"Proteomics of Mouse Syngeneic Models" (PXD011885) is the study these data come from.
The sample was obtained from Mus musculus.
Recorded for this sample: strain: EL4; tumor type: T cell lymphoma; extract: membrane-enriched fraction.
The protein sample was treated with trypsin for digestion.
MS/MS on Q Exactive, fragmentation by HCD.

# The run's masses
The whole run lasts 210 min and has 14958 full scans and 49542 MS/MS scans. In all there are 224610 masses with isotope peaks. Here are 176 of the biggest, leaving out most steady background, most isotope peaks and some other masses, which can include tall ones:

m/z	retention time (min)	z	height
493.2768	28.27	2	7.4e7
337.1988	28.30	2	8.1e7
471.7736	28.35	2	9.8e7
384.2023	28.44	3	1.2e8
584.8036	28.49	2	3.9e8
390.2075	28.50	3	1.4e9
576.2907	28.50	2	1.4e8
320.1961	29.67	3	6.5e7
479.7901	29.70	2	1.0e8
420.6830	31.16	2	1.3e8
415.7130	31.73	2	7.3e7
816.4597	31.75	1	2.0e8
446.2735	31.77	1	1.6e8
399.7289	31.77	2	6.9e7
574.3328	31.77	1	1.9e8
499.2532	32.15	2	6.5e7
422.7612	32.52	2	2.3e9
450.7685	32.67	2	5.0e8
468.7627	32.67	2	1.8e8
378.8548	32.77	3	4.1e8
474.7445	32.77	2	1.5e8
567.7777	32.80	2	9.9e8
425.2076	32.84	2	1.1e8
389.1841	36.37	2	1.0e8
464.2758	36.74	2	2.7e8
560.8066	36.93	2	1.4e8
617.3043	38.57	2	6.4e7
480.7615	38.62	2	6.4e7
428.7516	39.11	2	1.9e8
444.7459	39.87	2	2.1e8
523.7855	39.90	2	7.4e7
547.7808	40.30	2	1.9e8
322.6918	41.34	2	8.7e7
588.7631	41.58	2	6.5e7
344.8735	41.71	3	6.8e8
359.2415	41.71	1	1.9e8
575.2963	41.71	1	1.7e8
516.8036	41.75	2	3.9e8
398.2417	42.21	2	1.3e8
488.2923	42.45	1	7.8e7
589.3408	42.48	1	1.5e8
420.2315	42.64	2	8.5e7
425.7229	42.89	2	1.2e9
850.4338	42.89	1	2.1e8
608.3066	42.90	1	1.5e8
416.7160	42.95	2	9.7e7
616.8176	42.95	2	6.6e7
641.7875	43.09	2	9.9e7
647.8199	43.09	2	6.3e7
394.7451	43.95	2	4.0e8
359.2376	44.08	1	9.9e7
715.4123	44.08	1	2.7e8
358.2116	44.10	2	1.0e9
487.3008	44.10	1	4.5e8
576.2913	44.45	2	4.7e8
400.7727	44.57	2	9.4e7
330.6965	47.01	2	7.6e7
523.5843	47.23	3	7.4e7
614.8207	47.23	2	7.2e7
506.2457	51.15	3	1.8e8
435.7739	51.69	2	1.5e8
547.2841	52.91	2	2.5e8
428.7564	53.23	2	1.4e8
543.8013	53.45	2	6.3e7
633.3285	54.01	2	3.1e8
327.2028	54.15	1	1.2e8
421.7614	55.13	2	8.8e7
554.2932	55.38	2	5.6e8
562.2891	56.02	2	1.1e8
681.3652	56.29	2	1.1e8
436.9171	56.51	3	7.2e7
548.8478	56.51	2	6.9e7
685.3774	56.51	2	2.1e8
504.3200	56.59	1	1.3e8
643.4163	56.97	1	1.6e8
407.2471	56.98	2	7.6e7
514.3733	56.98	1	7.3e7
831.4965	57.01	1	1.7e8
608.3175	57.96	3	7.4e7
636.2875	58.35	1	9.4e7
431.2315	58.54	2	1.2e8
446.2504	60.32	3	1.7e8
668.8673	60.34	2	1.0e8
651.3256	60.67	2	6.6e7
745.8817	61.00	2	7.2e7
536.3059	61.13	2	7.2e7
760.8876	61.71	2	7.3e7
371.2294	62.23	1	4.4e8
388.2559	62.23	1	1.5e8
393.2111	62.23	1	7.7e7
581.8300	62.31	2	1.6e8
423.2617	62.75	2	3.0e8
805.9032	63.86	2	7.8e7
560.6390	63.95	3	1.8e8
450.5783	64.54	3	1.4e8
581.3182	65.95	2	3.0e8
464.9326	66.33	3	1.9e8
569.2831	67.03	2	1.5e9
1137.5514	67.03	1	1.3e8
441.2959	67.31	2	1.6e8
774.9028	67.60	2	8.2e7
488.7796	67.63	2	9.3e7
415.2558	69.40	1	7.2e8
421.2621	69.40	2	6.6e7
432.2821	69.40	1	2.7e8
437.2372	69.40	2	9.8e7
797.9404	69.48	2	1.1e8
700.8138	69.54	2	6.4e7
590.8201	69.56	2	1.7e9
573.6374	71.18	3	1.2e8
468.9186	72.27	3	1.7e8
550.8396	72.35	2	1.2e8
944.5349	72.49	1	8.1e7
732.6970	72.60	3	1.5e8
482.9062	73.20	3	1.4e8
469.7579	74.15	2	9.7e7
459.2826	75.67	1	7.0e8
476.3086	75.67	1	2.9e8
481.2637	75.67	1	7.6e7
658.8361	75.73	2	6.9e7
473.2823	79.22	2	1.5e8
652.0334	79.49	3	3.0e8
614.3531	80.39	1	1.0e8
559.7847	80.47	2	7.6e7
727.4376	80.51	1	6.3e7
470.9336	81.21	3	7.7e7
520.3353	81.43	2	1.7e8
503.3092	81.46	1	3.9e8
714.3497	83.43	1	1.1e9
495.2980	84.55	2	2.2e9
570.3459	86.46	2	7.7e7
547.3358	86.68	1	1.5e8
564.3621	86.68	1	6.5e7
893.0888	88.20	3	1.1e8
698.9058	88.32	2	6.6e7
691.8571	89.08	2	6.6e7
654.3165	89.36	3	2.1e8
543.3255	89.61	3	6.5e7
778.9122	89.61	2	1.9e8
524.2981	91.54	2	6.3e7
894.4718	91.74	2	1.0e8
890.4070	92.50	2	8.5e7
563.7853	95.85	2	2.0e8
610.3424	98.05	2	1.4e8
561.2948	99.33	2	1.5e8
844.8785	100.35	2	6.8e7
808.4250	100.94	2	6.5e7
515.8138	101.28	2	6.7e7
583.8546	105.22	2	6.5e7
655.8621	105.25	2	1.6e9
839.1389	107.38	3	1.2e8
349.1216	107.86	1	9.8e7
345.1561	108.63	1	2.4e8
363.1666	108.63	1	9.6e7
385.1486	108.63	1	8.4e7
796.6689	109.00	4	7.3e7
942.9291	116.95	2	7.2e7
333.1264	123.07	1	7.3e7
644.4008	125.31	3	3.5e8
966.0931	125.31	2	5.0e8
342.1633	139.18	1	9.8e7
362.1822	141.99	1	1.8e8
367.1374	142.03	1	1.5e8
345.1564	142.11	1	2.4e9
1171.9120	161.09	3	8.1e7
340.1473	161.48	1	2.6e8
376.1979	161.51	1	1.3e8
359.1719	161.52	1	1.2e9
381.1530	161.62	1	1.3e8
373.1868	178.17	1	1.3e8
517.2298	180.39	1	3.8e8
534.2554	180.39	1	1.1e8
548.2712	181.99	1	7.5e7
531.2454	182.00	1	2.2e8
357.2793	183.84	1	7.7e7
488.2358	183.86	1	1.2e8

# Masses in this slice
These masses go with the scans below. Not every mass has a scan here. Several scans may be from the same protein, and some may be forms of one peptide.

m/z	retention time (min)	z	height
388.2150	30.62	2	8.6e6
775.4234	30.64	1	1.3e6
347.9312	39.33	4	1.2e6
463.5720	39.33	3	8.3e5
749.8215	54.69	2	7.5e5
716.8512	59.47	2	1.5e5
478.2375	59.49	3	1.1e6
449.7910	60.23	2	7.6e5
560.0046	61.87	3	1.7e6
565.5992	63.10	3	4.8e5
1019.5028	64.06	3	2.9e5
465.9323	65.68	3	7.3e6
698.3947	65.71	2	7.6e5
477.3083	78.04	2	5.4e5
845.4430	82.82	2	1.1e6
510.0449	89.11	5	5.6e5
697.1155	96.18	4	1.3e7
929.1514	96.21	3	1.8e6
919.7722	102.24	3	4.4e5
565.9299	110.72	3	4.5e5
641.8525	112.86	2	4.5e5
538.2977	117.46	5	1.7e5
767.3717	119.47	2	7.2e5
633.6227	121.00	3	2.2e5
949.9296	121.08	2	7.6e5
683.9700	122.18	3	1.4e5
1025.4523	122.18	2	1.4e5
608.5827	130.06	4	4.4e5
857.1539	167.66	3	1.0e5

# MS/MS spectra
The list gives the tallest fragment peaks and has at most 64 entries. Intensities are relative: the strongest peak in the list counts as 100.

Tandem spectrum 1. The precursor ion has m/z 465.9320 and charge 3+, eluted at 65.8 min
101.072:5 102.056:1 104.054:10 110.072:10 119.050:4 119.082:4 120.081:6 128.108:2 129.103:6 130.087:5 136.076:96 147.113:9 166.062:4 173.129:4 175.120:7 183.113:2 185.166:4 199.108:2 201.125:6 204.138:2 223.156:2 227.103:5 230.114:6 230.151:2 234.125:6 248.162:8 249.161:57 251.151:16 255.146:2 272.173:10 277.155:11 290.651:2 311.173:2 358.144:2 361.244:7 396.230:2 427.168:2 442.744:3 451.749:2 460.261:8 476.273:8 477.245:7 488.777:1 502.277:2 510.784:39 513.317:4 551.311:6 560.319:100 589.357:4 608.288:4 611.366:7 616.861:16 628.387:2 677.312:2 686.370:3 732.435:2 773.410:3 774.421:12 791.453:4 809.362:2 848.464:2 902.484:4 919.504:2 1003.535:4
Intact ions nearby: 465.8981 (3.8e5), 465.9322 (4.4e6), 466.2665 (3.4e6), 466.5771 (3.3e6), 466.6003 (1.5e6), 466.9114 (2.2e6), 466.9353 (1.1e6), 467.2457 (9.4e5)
Rank 1: YIVTQYSLRPR
Assignment confidence: near certain, 99%
Other contenders: none close
Protein: Delta(14)-sterol reductase LBR (Lbr, Q3U9G9)
Ion assignments:
* 101.072 = immonium Q
* 136.076 = immonium Y
* 173.129 = VT-CO internal
* 175.120 = y1
* 183.113 = VT-H2O internal
* 201.125 = VT internal
* 230.114 = TQ internal
* 249.161 = a2
* 255.146 = y2-NH3
* 272.173 = y2
* 277.155 = b2
* 396.230 = y6++
* 451.749 = y7-NH3++
* 460.261 = y7++
* 502.277 = y8-NH3++
* 510.784 = y8++
* 551.311 = y9-H2O++
* 560.319 = y9++
* 611.366 = y5-NH3
* 616.861 = y10++
* 628.387 = y5
* 774.421 = y6-NH3
* 791.453 = y6
* 902.484 = y7-NH3
* 919.504 = y7
* 1003.535 = y8-NH3
Apparently also in the isolation window: LHPEMSNLDLTK [z=3] - y1 147.113, y2 248.162, b2 251.151, y3 361.244, y4 476.273, b4 477.245, y5 589.357, b5 608.288, b7 809.362

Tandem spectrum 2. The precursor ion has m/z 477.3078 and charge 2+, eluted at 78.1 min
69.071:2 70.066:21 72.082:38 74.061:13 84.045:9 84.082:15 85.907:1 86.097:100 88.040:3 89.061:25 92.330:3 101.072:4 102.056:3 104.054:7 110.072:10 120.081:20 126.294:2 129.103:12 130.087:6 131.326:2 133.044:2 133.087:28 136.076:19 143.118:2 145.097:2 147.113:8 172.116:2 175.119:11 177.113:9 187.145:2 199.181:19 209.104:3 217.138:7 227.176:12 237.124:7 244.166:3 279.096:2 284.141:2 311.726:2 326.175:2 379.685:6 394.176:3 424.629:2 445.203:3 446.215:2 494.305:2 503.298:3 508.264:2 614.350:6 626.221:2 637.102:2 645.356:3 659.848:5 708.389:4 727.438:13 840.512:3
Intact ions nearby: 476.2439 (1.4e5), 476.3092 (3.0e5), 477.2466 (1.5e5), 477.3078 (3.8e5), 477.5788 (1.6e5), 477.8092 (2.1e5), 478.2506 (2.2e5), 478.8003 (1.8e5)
Rank 1: IIIPEIQK
Assignment confidence: long shot, 35%
Other contenders: ILLLEAGPK - long shot, 15%
The evidence is split between these peptides.
Protein: Exportin-2 (Cse1l, Q9ERK4), if the peptide is right
Ion assignments for the first candidate:
* 70.066 = immonium P
* 84.045 = immonium E-H2O
* 84.082 = immonium K-NH3
* 86.097 = immonium L/I
* 101.072 = immonium Q
* 102.056 = immonium E
* 129.103 = y1-H2O
* 130.087 = y1-NH3
* 147.113 = y1
* 199.181 = a2
* 227.176 = b2
* 614.350 = y5
* 727.438 = y6
* 840.512 = y7

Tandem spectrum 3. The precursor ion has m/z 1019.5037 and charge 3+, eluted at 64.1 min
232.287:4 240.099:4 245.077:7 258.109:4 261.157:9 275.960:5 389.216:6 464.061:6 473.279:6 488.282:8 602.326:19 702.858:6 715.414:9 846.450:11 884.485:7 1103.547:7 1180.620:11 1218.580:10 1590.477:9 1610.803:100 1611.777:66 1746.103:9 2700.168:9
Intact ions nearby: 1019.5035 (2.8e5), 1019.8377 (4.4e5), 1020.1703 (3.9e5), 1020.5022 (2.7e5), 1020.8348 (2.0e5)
Rank 1: unidentified

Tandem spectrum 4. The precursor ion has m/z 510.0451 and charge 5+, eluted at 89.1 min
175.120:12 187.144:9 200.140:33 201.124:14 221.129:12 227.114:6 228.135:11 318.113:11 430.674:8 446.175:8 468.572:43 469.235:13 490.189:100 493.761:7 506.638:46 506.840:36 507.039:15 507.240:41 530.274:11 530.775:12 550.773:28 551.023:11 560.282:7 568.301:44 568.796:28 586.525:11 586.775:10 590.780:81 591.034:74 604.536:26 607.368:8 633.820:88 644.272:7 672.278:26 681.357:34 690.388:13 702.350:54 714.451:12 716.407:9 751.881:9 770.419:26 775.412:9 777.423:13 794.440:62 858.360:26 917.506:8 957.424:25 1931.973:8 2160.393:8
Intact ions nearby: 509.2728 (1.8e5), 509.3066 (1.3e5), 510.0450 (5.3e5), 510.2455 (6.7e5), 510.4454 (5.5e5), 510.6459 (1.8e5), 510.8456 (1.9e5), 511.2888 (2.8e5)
Rank 1: WC(cam)ERPEWVHMDSRPFASLSR
Assignment confidence: very likely, 90%
Other contenders: none close
Protein: Glucose-6-phosphatase 3 (G6pc3, Q6NSQ9)
Ion assignments:
* 175.120 = y1
* 468.572 = y12+++
* 506.638 = precursor-NH3^5
* 506.840 = precursor-NH3^5 isotope
* 507.039 = precursor-NH3^5 2nd isotope
* 507.240 = precursor-NH3^5 3rd isotope
* 568.301 = y10++
* 633.820 = y11++
* 702.350 = y12++
* 751.881 = y13++
* 777.423 = y7
* 858.360 = b6

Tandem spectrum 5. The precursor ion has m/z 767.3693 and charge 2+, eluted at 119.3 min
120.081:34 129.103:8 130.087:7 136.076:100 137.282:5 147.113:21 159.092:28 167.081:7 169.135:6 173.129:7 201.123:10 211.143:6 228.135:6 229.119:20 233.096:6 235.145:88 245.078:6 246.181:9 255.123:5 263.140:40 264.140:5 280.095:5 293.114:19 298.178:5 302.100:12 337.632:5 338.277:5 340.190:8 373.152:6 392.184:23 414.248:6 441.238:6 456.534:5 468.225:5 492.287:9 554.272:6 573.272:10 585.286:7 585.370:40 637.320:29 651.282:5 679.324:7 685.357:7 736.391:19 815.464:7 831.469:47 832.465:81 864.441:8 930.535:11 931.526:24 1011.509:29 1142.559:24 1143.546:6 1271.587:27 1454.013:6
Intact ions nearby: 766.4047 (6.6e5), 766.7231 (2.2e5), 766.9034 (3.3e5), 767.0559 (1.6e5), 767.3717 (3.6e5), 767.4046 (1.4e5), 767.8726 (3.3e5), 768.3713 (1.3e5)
Rank 1: VYEMFQVFEDVK
Assignment confidence: near certain, 99%
Other contenders: none close
Protein: ATP-binding cassette sub-family D member 1 (Abcd1, P48410)
Ion assignments:
* 120.081 = immonium F
* 129.103 = y1-H2O
* 130.087 = y1-NH3
* 136.076 = immonium Y
* 147.113 = y1
* 228.135 = QV internal
* 235.145 = a2
* 245.078 = ED internal
* 246.181 = y2
* 263.140 = b2
* 293.114 = YE internal
* 392.184 = b3
* 637.320 = y5
* 736.391 = y6
* 864.441 = y7
* 1011.509 = y8
* 1142.559 = y9
* 1271.587 = y10

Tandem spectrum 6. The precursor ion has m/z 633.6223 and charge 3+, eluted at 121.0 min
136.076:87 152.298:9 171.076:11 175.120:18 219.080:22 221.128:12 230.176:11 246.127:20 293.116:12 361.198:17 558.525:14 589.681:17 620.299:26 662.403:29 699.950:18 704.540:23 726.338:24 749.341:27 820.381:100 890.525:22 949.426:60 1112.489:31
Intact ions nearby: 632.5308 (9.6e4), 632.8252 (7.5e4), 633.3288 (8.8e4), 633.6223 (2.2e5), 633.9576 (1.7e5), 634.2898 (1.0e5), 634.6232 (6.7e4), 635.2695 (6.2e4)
Rank 1: EGDVLC(cam)IYEAEMQWR
Assignment confidence: near certain, 99%
Other contenders: none close
Protein: NADH dehydrogenase [ubiquinone] 1 beta subcomplex subunit 10 (Ndufb10, Q9DCS9)
Ion assignments:
* 136.076 = immonium Y
* 175.120 = y1
* 293.116 = YE internal
* 361.198 = y2
* 620.299 = y4
* 749.341 = y5
* 820.381 = y6
* 949.426 = y7
* 1112.489 = y8

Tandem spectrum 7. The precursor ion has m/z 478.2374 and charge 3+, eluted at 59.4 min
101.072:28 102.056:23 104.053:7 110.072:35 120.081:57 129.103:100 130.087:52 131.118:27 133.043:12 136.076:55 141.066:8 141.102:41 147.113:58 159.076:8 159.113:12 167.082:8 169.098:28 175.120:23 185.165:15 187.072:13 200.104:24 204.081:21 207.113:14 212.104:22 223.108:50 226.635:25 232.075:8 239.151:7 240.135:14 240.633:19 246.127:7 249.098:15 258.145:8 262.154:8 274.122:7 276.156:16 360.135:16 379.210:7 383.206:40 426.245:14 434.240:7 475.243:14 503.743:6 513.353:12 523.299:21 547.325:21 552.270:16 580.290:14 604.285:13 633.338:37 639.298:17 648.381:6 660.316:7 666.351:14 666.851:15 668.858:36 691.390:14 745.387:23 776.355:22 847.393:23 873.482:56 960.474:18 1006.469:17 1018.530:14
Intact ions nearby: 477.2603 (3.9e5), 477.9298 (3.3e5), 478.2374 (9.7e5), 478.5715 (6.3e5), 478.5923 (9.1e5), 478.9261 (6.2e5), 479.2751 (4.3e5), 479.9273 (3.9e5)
Rank 1: IC(cam)AQLAHFSEEK
Assignment confidence: near certain, 99%
Other contenders: none close
Protein: Bromodomain adjacent to zinc finger domain protein 1A (Baz1a, O88379)
Ion assignments:
* 101.072 = immonium Q
* 102.056 = immonium E
* 110.072 = immonium H
* 120.081 = immonium F
* 129.103 = y1-H2O
* 130.087 = y1-NH3
* 133.043 = immonium C(cam)
* 147.113 = y1
* 246.127 = a2
* 258.145 = y2-H2O
* 274.122 = b2
* 276.156 = y2
* 360.135 = C(cam)AQ internal
* 580.290 = y10++
* 639.298 = y5
* 660.316 = y11++
* 776.355 = y6
* 847.393 = y7
* 960.474 = y8

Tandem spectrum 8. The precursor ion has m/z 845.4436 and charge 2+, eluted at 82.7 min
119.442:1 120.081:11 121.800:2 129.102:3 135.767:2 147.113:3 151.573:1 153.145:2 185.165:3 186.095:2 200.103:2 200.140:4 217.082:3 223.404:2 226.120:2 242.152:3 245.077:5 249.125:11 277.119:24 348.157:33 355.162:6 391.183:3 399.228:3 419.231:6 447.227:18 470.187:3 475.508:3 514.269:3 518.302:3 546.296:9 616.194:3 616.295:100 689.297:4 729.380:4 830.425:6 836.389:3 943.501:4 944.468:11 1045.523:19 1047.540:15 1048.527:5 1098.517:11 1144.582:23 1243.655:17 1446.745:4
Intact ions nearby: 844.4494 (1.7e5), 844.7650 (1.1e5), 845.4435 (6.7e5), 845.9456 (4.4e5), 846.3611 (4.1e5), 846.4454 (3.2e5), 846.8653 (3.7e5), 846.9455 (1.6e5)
Rank 1: FEAVVVTNTIPQEDK
Assignment confidence: near certain, 99%
Other contenders: none close
Protein: Ribose-phosphate pyrophosphokinase 1 (Prps1, Q9D7G0) (or a close relative)
Ion assignments:
* 120.081 = immonium F
* 129.102 = y1-H2O
* 147.113 = y1
* 217.082 = ED-CO internal
* 226.120 = PQ internal
* 245.077 = ED internal
* 249.125 = a2
* 277.119 = b2
* 348.157 = b3
* 355.162 = PQE internal
* 391.183 = y3
* 419.231 = a4
* 447.227 = b4
* 470.187 = PQED internal
* 518.302 = a5
* 546.296 = b5
* 616.295 = y5
* 729.380 = y6
* 830.425 = y7
* 943.501 = b9-H2O
* 944.468 = y8
* 1045.523 = y9
* 1144.582 = y10
* 1243.655 = y11

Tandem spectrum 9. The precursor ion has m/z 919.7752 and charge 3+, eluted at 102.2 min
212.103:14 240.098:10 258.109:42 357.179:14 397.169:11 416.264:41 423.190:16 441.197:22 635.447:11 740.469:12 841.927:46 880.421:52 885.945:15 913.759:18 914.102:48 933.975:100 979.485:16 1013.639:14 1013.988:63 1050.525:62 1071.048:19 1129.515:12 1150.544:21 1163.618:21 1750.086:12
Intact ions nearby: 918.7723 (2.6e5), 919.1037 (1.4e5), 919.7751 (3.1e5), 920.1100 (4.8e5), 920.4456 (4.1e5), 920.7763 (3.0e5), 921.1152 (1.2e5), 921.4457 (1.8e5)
Rank 1: QEVTC(cam)LC(cam)PSPDGLHLAVGYEDGAIR
Assignment confidence: very likely, 90%
Other contenders: none close
Protein: WD repeat-containing protein 3 (Wdr3, Q8BHB4)
Ion assignments:
* 240.098 = b2-H2O
* 258.109 = b2
* 357.179 = b3
* 416.264 = y4
* 441.197 = b4-NH3
* 841.927 = y16++
* 880.421 = y8
* 913.759 = precursor-H2O+++
* 914.102 = precursor-NH3+++
* 933.975 = y18++
* 979.485 = y9
* 1013.988 = y19++
* 1050.525 = y10
* 1150.544 = y21++
* 1163.618 = y11

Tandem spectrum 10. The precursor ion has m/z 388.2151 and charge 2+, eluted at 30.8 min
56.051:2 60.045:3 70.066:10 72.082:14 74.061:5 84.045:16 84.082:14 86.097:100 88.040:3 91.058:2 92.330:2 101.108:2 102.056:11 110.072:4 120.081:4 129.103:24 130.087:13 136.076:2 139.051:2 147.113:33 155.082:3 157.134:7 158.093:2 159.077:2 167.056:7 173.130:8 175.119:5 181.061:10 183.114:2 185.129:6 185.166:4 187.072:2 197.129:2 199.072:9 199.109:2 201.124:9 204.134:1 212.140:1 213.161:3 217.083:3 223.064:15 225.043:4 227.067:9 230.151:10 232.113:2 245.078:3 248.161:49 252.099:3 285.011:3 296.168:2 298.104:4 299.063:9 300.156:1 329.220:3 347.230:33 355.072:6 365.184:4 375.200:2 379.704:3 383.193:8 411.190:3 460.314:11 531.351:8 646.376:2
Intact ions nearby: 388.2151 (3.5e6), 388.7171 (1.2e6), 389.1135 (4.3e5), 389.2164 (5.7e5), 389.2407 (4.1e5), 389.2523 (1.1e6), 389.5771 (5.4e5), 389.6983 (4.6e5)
Rank 1: EDALVTK
Assignment confidence: near certain, 99%
Other contenders: none close
Protein: rRNA 2'-O-methyltransferase fibrillarin (Fbl, P35550)
Ion assignments:
* 72.082 = immonium V
* 74.061 = immonium T
* 84.045 = immonium E-H2O
* 84.082 = immonium K-NH3
* 86.097 = immonium L/I
* 88.040 = immonium D
* 101.108 = immonium K
* 102.056 = a1
* 129.103 = y1-H2O
* 130.087 = y1-NH3
* 147.113 = y1
* 157.134 = AL-CO internal
* 159.077 = DA-CO internal
* 173.130 = VT-CO internal
* 183.114 = VT-H2O internal
* 185.129 = AL internal
* 185.166 = LV-CO internal
* 187.072 = DA internal
* 201.124 = VT internal
* 213.161 = LV internal
* 217.083 = a2
* 227.067 = b2-H2O
* 230.151 = y2-H2O
* 245.078 = b2
* 248.161 = y2
* 298.104 = b3-H2O
* 300.156 = DAL internal
* 329.220 = y3-H2O
* 347.230 = y3
* 379.704 = precursor-NH3++
* 411.190 = b4-H2O
* 460.314 = y4
* 531.351 = y5
* 646.376 = y6

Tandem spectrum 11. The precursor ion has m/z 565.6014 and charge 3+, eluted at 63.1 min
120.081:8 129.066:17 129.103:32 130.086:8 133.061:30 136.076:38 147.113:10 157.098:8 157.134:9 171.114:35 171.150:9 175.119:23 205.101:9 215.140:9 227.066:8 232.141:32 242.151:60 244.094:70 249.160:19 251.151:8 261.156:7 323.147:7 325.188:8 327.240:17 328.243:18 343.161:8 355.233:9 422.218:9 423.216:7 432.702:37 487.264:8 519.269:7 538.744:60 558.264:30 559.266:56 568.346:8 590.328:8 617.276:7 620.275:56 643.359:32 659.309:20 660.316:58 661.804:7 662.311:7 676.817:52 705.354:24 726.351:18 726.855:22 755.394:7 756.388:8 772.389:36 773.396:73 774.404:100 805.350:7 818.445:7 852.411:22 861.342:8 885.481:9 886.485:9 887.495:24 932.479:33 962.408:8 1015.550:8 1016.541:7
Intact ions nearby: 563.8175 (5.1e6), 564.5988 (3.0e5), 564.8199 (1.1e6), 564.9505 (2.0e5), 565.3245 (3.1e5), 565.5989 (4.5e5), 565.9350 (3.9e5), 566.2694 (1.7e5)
Rank 1: DQVIYPDSAEDMRR
Assignment confidence: very likely, 90%
Other contenders: none close
Protein: ATP-binding cassette sub-family D member 1 (Abcd1, P48410)
Ion assignments:
* 136.076 = immonium Y
* 175.119 = y1
* 227.066 = b2-NH3
* 244.094 = b2
* 343.161 = b3
* 432.702 = y7++
* 538.744 = y9++
* 620.275 = y10++
* 676.817 = y11++
* 726.351 = y12++
* 726.855 = y12++ isotope
* 962.408 = y8-NH3

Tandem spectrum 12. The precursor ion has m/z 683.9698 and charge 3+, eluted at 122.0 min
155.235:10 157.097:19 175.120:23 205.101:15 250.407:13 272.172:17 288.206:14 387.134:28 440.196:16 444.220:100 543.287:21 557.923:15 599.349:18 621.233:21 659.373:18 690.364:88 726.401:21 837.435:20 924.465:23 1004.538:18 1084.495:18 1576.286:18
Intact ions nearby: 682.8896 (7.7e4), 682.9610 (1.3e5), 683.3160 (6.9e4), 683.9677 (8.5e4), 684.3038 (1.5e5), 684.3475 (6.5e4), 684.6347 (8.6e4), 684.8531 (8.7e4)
Rank 1: TMPC(cam)EYALC(cam)SFFVPGDR
Assignment confidence: very likely, 90%
Other contenders: none close
Protein: WD repeat-containing protein 3 (Wdr3, Q8BHB4)
Ion assignments:
* 175.120 = y1
* 205.101 = a2
* 387.134 = PC(cam)E internal
* 444.220 = y4
* 543.287 = y5
* 690.364 = y6
* 837.435 = y7
* 924.465 = y8
* 1084.495 = y9

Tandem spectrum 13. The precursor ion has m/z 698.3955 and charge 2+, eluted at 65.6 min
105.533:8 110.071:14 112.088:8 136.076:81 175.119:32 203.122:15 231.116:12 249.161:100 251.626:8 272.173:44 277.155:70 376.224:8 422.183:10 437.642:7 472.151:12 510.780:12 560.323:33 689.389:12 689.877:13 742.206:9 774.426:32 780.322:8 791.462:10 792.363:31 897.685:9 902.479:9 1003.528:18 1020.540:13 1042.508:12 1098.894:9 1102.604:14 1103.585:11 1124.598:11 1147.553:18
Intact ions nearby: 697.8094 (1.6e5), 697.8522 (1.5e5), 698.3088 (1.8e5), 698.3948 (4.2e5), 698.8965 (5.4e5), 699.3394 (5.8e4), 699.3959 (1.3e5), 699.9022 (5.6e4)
The same neutral mass as scan 1, at another charge and at about the same time. Shared peaks include scan 1's b2, y1, y2, y6, y8++ and y9++.
Rank 1: YIVTQYSLRPR
Assignment confidence: near certain, 99%
Other contenders: none close
Protein: Delta(14)-sterol reductase LBR (Lbr, Q3U9G9)
Ion assignments:
* 112.088 = immonium R-NH3
* 136.076 = immonium Y
* 175.119 = y1
* 249.161 = a2
* 272.173 = y2
* 277.155 = b2
* 376.224 = b3
* 510.780 = y8++
* 560.323 = y9++
* 689.389 = precursor-H2O++
* 689.877 = precursor-NH3++
* 774.426 = y6-NH3
* 791.462 = y6
* 902.479 = y7-NH3
* 1003.528 = y8-NH3
* 1020.540 = y8
* 1102.604 = y9-NH3
* 1124.598 = b9

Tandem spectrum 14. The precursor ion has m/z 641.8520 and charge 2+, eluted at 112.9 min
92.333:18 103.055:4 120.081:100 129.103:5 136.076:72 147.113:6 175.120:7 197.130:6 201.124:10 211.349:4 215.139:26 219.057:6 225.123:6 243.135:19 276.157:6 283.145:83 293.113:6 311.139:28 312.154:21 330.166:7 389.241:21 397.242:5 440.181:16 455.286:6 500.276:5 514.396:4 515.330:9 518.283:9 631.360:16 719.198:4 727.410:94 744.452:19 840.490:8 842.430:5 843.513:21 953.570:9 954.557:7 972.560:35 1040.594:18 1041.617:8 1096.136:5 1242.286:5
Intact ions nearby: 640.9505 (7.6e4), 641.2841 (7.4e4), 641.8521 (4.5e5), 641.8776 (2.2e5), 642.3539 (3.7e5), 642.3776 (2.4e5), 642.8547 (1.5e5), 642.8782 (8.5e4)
Rank 1: FYEVLLELEK
Assignment confidence: near certain, 99%
Other contenders: none close
Protein: 3-keto-steroid reductase/17-beta-hydroxysteroid dehydrogenase 7 (Hsd17b7, O88736)
Ion assignments:
* 120.081 = immonium F
* 129.103 = y1-H2O
* 136.076 = immonium Y
* 147.113 = y1
* 276.157 = y2
* 283.145 = a2
* 293.113 = YE internal
* 311.139 = b2
* 389.241 = y3
* 440.181 = b3
* 455.286 = EVLL internal
* 500.276 = y4-H2O
* 518.283 = y4
* 631.360 = y5
* 744.452 = y6
* 843.513 = y7
* 954.557 = y8-H2O
* 972.560 = y8
Apparently also in the isolation window: EISLLPDNLLR [z=2] - y1 175.120, b2 243.135, b3 330.166, y4 515.330, y6 727.410, y7 840.490

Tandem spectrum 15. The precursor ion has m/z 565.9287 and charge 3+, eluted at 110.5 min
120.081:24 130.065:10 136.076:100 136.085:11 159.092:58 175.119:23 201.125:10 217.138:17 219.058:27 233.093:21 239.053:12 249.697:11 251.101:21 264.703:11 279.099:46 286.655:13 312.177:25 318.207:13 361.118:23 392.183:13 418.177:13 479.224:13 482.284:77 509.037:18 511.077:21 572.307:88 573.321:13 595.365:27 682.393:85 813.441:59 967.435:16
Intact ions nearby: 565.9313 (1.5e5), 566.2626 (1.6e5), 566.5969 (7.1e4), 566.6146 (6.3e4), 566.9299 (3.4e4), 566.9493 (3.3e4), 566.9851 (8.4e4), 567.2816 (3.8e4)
Rank 1: YDLMNDMMSLGIHR
Assignment confidence: near certain, 99%
Other contenders: none close
Protein: 2-methoxy-6-polyprenyl-1,4-benzoquinol methylase, mitochondrial (Coq5, Q9CXI0)
Ion assignments:
* 136.076 = immonium Y
* 175.119 = y1
* 201.125 = SL internal
* 251.101 = a2
* 279.099 = b2
* 312.177 = y2
* 361.118 = MND internal
* 392.183 = b3
* 482.284 = y4
* 595.365 = y5
* 682.393 = y6
* 813.441 = y7

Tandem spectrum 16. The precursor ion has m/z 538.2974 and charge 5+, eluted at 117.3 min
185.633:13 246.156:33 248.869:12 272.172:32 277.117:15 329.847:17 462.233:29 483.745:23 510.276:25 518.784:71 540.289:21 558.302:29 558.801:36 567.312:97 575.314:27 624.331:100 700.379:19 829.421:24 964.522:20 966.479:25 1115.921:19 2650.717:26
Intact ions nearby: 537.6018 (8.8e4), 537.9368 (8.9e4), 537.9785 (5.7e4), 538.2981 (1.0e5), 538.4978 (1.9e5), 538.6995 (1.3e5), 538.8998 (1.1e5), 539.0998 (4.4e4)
Rank 1: QKDPGLLHFPPPLPALHELWEPR
Assignment confidence: very likely, 90%
Other contenders: none close
Protein: Delta(14)-sterol reductase LBR (Lbr, Q3U9G9)
Ion assignments:
* 272.172 = y2
* 483.745 = y7++
* 510.276 = b9-NH3++
* 518.784 = b9++
* 540.289 = y8++
* 558.302 = b10-H2O++
* 558.801 = b10-NH3++
* 567.312 = b10++
* 624.331 = y10++
* 700.379 = y5
* 829.421 = y6
* 966.479 = y7

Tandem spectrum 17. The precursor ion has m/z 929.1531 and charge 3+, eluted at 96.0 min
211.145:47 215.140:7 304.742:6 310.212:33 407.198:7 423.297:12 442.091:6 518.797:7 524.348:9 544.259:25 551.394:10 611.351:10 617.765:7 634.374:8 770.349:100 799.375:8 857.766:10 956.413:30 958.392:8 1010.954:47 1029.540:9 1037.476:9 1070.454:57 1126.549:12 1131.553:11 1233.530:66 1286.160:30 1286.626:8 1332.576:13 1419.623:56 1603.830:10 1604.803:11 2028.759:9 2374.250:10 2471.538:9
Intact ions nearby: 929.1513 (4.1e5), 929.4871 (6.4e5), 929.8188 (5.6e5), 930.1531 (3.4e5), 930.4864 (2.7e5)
Rank 1: LTPLVLKPFGNSVSVYNGEPEHMEK
Assignment confidence: near certain, 99%
Other contenders: none close
Protein: Delta(14)-sterol reductase LBR (Lbr, Q3U9G9)
Ion assignments:
* 211.145 = PL internal
* 215.140 = b2
* 310.212 = PLV internal
* 407.198 = y3
* 423.297 = PLVL internal
* 524.348 = b5
* 544.259 = y4
* 551.394 = PLVLK internal
* 634.374 = b12++
* 770.349 = y6
* 857.766 = y23+++
* 956.413 = y8
* 1010.954 = y18++
* 1070.454 = y9
* 1131.553 = y20++
* 1233.530 = y10
* 1286.160 = y23++
* 1332.576 = y11
* 1419.623 = y12

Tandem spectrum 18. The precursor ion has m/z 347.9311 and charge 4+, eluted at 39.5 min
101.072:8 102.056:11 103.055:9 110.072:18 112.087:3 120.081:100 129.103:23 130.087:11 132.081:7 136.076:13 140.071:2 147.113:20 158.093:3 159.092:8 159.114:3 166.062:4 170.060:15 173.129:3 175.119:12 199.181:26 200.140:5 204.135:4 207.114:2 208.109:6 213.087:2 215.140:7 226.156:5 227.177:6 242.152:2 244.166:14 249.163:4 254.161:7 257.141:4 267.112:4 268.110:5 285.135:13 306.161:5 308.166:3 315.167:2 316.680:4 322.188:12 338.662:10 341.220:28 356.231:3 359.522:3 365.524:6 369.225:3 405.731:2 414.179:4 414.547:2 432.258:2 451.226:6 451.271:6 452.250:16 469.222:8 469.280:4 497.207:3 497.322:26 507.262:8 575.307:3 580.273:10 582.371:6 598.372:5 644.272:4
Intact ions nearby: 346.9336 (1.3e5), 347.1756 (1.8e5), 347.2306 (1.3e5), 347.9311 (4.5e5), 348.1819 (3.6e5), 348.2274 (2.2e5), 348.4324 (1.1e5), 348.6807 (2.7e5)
Rank 1: FFHETETPRPK
Assignment confidence: near certain, 99%
Other contenders: none close
Protein: NADH dehydrogenase [ubiquinone] 1 alpha subcomplex subunit 6 (Ndufa6, Q9CQZ5)
Ion assignments:
* 102.056 = immonium E
* 110.072 = immonium H
* 112.087 = immonium R-NH3
* 120.081 = immonium F
* 129.103 = y1-H2O
* 130.087 = y1-NH3
* 147.113 = y1
* 226.156 = y2-H2O
* 244.166 = y2
* 249.163 = y4++
* 365.524 = y9+++
* 405.731 = y7-H2O++
* 414.179 = FHE internal
* 414.547 = y10+++
* 497.322 = y4
* 598.372 = y5

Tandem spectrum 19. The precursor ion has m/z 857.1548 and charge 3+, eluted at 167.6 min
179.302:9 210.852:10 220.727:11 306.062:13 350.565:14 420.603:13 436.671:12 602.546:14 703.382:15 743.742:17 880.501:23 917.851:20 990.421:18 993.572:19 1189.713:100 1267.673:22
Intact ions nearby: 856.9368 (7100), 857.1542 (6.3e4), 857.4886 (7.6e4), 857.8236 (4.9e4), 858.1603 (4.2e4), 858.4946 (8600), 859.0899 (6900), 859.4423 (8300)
Rank 1: QNLQSFPEPLIIPVLYLTNLTR
Assignment confidence: toss-up, 60%
Other contenders: none close
Protein: Bromodomain adjacent to zinc finger domain protein 1A (Baz1a, O88379), if the peptide is right
Ion assignments:
* 880.501 = y7
* 993.572 = y8
* 1189.713 = y10
* 1267.673 = b11

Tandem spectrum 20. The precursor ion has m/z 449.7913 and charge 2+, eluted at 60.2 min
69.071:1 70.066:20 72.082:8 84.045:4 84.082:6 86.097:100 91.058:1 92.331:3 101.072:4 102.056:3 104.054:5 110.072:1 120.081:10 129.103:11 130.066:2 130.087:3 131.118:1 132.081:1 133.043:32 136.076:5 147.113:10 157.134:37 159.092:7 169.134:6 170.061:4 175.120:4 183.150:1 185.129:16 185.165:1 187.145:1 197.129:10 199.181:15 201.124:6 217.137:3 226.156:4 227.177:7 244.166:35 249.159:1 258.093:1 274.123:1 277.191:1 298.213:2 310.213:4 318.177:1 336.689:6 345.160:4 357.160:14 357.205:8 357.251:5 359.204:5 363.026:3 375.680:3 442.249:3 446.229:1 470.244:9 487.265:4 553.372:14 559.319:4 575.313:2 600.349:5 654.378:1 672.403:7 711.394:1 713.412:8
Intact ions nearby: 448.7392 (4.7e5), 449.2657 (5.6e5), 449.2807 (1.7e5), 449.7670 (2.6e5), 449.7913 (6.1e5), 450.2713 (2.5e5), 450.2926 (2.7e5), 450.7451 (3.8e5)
Rank 1: ILILQGNK
Assignment confidence: near certain, 98%
Other contenders: none close
Protein: WD repeat-containing protein 3 (Wdr3, Q8BHB4)
Ion assignments:
* 84.045 = immonium Q-NH3
* 84.082 = immonium K-NH3
* 86.097 = immonium L/I
* 101.072 = immonium Q
* 129.103 = y1-H2O
* 130.087 = y1-NH3
* 147.113 = y1
* 199.181 = a2
* 227.177 = b2
* 318.177 = y3
* 559.319 = y5
* 672.403 = y6

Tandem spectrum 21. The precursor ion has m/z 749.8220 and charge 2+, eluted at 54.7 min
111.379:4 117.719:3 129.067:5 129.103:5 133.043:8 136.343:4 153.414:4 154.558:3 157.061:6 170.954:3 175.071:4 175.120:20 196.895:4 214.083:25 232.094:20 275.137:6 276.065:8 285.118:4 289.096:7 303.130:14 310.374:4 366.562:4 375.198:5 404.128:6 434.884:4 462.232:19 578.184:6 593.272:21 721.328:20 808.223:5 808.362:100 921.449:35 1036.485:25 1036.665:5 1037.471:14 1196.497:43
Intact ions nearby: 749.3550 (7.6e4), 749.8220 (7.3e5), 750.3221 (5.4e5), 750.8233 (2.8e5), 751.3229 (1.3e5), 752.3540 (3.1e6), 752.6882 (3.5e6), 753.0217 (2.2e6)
Rank 1: SSGAC(cam)DISQMSAER
Assignment confidence: near certain, 99%
Other contenders: none close
Protein: Bromodomain adjacent to zinc finger domain protein 1A (Baz1a, O88379)
Ion assignments:
* 129.067 = GA internal
* 133.043 = immonium C(cam)
* 157.061 = b2-H2O
* 175.071 = b2
* 175.120 = y1
* 214.083 = b3-H2O
* 232.094 = b3
* 275.137 = a4
* 276.065 = C(cam)D internal
* 285.118 = b4-H2O
* 289.096 = GAC(cam) internal
* 303.130 = b4
* 375.198 = y3
* 462.232 = y4
* 578.184 = b6
* 593.272 = y5
* 721.328 = y6
* 808.362 = y7
* 921.449 = y8
* 1036.485 = y9
* 1196.497 = y10

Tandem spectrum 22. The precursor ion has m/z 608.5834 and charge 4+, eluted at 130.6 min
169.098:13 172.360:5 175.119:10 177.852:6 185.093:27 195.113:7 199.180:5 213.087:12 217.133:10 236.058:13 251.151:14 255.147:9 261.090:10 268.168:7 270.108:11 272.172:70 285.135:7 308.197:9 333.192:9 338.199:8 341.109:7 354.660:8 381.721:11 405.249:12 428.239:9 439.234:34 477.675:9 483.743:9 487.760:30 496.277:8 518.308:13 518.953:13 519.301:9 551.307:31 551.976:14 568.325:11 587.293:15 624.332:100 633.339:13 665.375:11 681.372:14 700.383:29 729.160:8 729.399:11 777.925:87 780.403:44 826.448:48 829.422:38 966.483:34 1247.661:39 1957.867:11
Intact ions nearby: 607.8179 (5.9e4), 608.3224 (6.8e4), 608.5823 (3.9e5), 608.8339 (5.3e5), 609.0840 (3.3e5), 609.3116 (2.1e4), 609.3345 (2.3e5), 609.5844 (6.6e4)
Relative to scan 16, this peptide measures about 256.15 Da lighter. Shared peaks include that scan's y2, y5, y6, y7, y7++ and y10++. Moved by the same mass, divided by the ion's charge: that scan's b10++ to 439.234 (b8++ here).
Rank 1: DPGLLHFPPPLPALHELWEPR
Assignment confidence: near certain, 99%
Other contenders: none close
Protein: Delta(14)-sterol reductase LBR (Lbr, Q3U9G9)
Ion assignments:
* 169.098 = PA internal
* 175.119 = y1
* 185.093 = a2
* 195.113 = PP internal
* 213.087 = b2
* 251.151 = LH internal
* 255.147 = y2-NH3
* 268.168 = PGL internal
* 270.108 = b3
* 272.172 = y2
* 285.135 = HF internal
* 308.197 = PPL internal
* 405.249 = PPPL internal
* 439.234 = b8++
* 483.743 = y7++
* 487.760 = b9++
* 496.277 = b5
* 518.308 = PGLLH internal
* 518.953 = y13+++
* 551.307 = y14+++
* 587.293 = y4
* 624.332 = y10++
* 633.339 = b6
* 665.375 = PGLLHF internal
* 700.383 = y5
* 729.399 = y12++
* 777.925 = y13++
* 780.403 = b7
* 826.448 = y14++
* 829.422 = y6
* 966.483 = y7
* 1247.661 = y10

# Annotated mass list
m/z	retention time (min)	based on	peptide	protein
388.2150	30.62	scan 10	EDALVTK	Fbl
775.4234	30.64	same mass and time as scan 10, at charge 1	EDALVTK	Fbl
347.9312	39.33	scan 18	FFHETETPRPK	Ndufa6
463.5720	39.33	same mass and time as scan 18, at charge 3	FFHETETPRPK	Ndufa6
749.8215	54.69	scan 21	SSGAC(cam)DISQMSAER	Baz1a
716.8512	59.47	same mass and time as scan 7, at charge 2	IC(cam)AQLAHFSEEK	Baz1a
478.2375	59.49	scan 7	IC(cam)AQLAHFSEEK	Baz1a
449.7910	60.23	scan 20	ILILQGNK	Wdr3
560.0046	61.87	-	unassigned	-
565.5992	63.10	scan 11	DQVIYPDSAEDMRR	Abcd1
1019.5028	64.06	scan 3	unassigned	-
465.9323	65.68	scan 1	YIVTQYSLRPR	Lbr
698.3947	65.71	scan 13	YIVTQYSLRPR	Lbr
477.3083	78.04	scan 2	IIIPEIQK (only a guess)	Cse1l, if the peptide is right
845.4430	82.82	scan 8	FEAVVVTNTIPQEDK	Prps1 (or a close relative)
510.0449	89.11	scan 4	WC(cam)ERPEWVHMDSRPFASLSR	G6pc3
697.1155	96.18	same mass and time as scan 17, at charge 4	LTPLVLKPFGNSVSVYNGEPEHMEK	Lbr
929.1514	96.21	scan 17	LTPLVLKPFGNSVSVYNGEPEHMEK	Lbr
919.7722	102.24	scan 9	QEVTC(cam)LC(cam)PSPDGLHLAVGYEDGAIR	Wdr3
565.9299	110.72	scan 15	YDLMNDMMSLGIHR	Coq5
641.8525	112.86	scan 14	FYEVLLELEK	Hsd17b7
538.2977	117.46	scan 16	QKDPGLLHFPPPLPALHELWEPR	Lbr
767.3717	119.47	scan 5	VYEMFQVFEDVK	Abcd1
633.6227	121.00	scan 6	EGDVLC(cam)IYEAEMQWR	Ndufb10
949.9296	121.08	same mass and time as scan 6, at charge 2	EGDVLC(cam)IYEAEMQWR	Ndufb10
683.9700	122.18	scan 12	TMPC(cam)EYALC(cam)SFFVPGDR	Wdr3
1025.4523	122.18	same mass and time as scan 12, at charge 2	TMPC(cam)EYALC(cam)SFFVPGDR	Wdr3
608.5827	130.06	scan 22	DPGLLHFPPPLPALHELWEPR	Lbr
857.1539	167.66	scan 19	QNLQSFPEPLIIPVLYLTNLTR (uncertain)	Baz1a, if the peptide is right

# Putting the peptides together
- Scans 1, 13, 16, 17 and 22: 4 peptides of Delta(14)-sterol reductase LBR (Lbr, Q3U9G9). These scans cover residues 127-151, 171-181 and 246-268 of its 626 residues.
- Scans 5 and 11: 2 peptides of ATP-binding cassette sub-family D member 1 (Abcd1, P48410). These scans cover residues 419-430 and 555-568 of its 736 residues.
- Scans 7 and 21: 2 peptides of Bromodomain adjacent to zinc finger domain protein 1A (Baz1a, O88379). These scans cover residues 931-942 and 962-975 of its 1555 residues. Scan 19 may belong here too.
- Scans 9, 12 and 20: 3 peptides of WD repeat-containing protein 3 (Wdr3, Q8BHB4). These scans cover residues 58-90 and 450-466 of its 942 residues.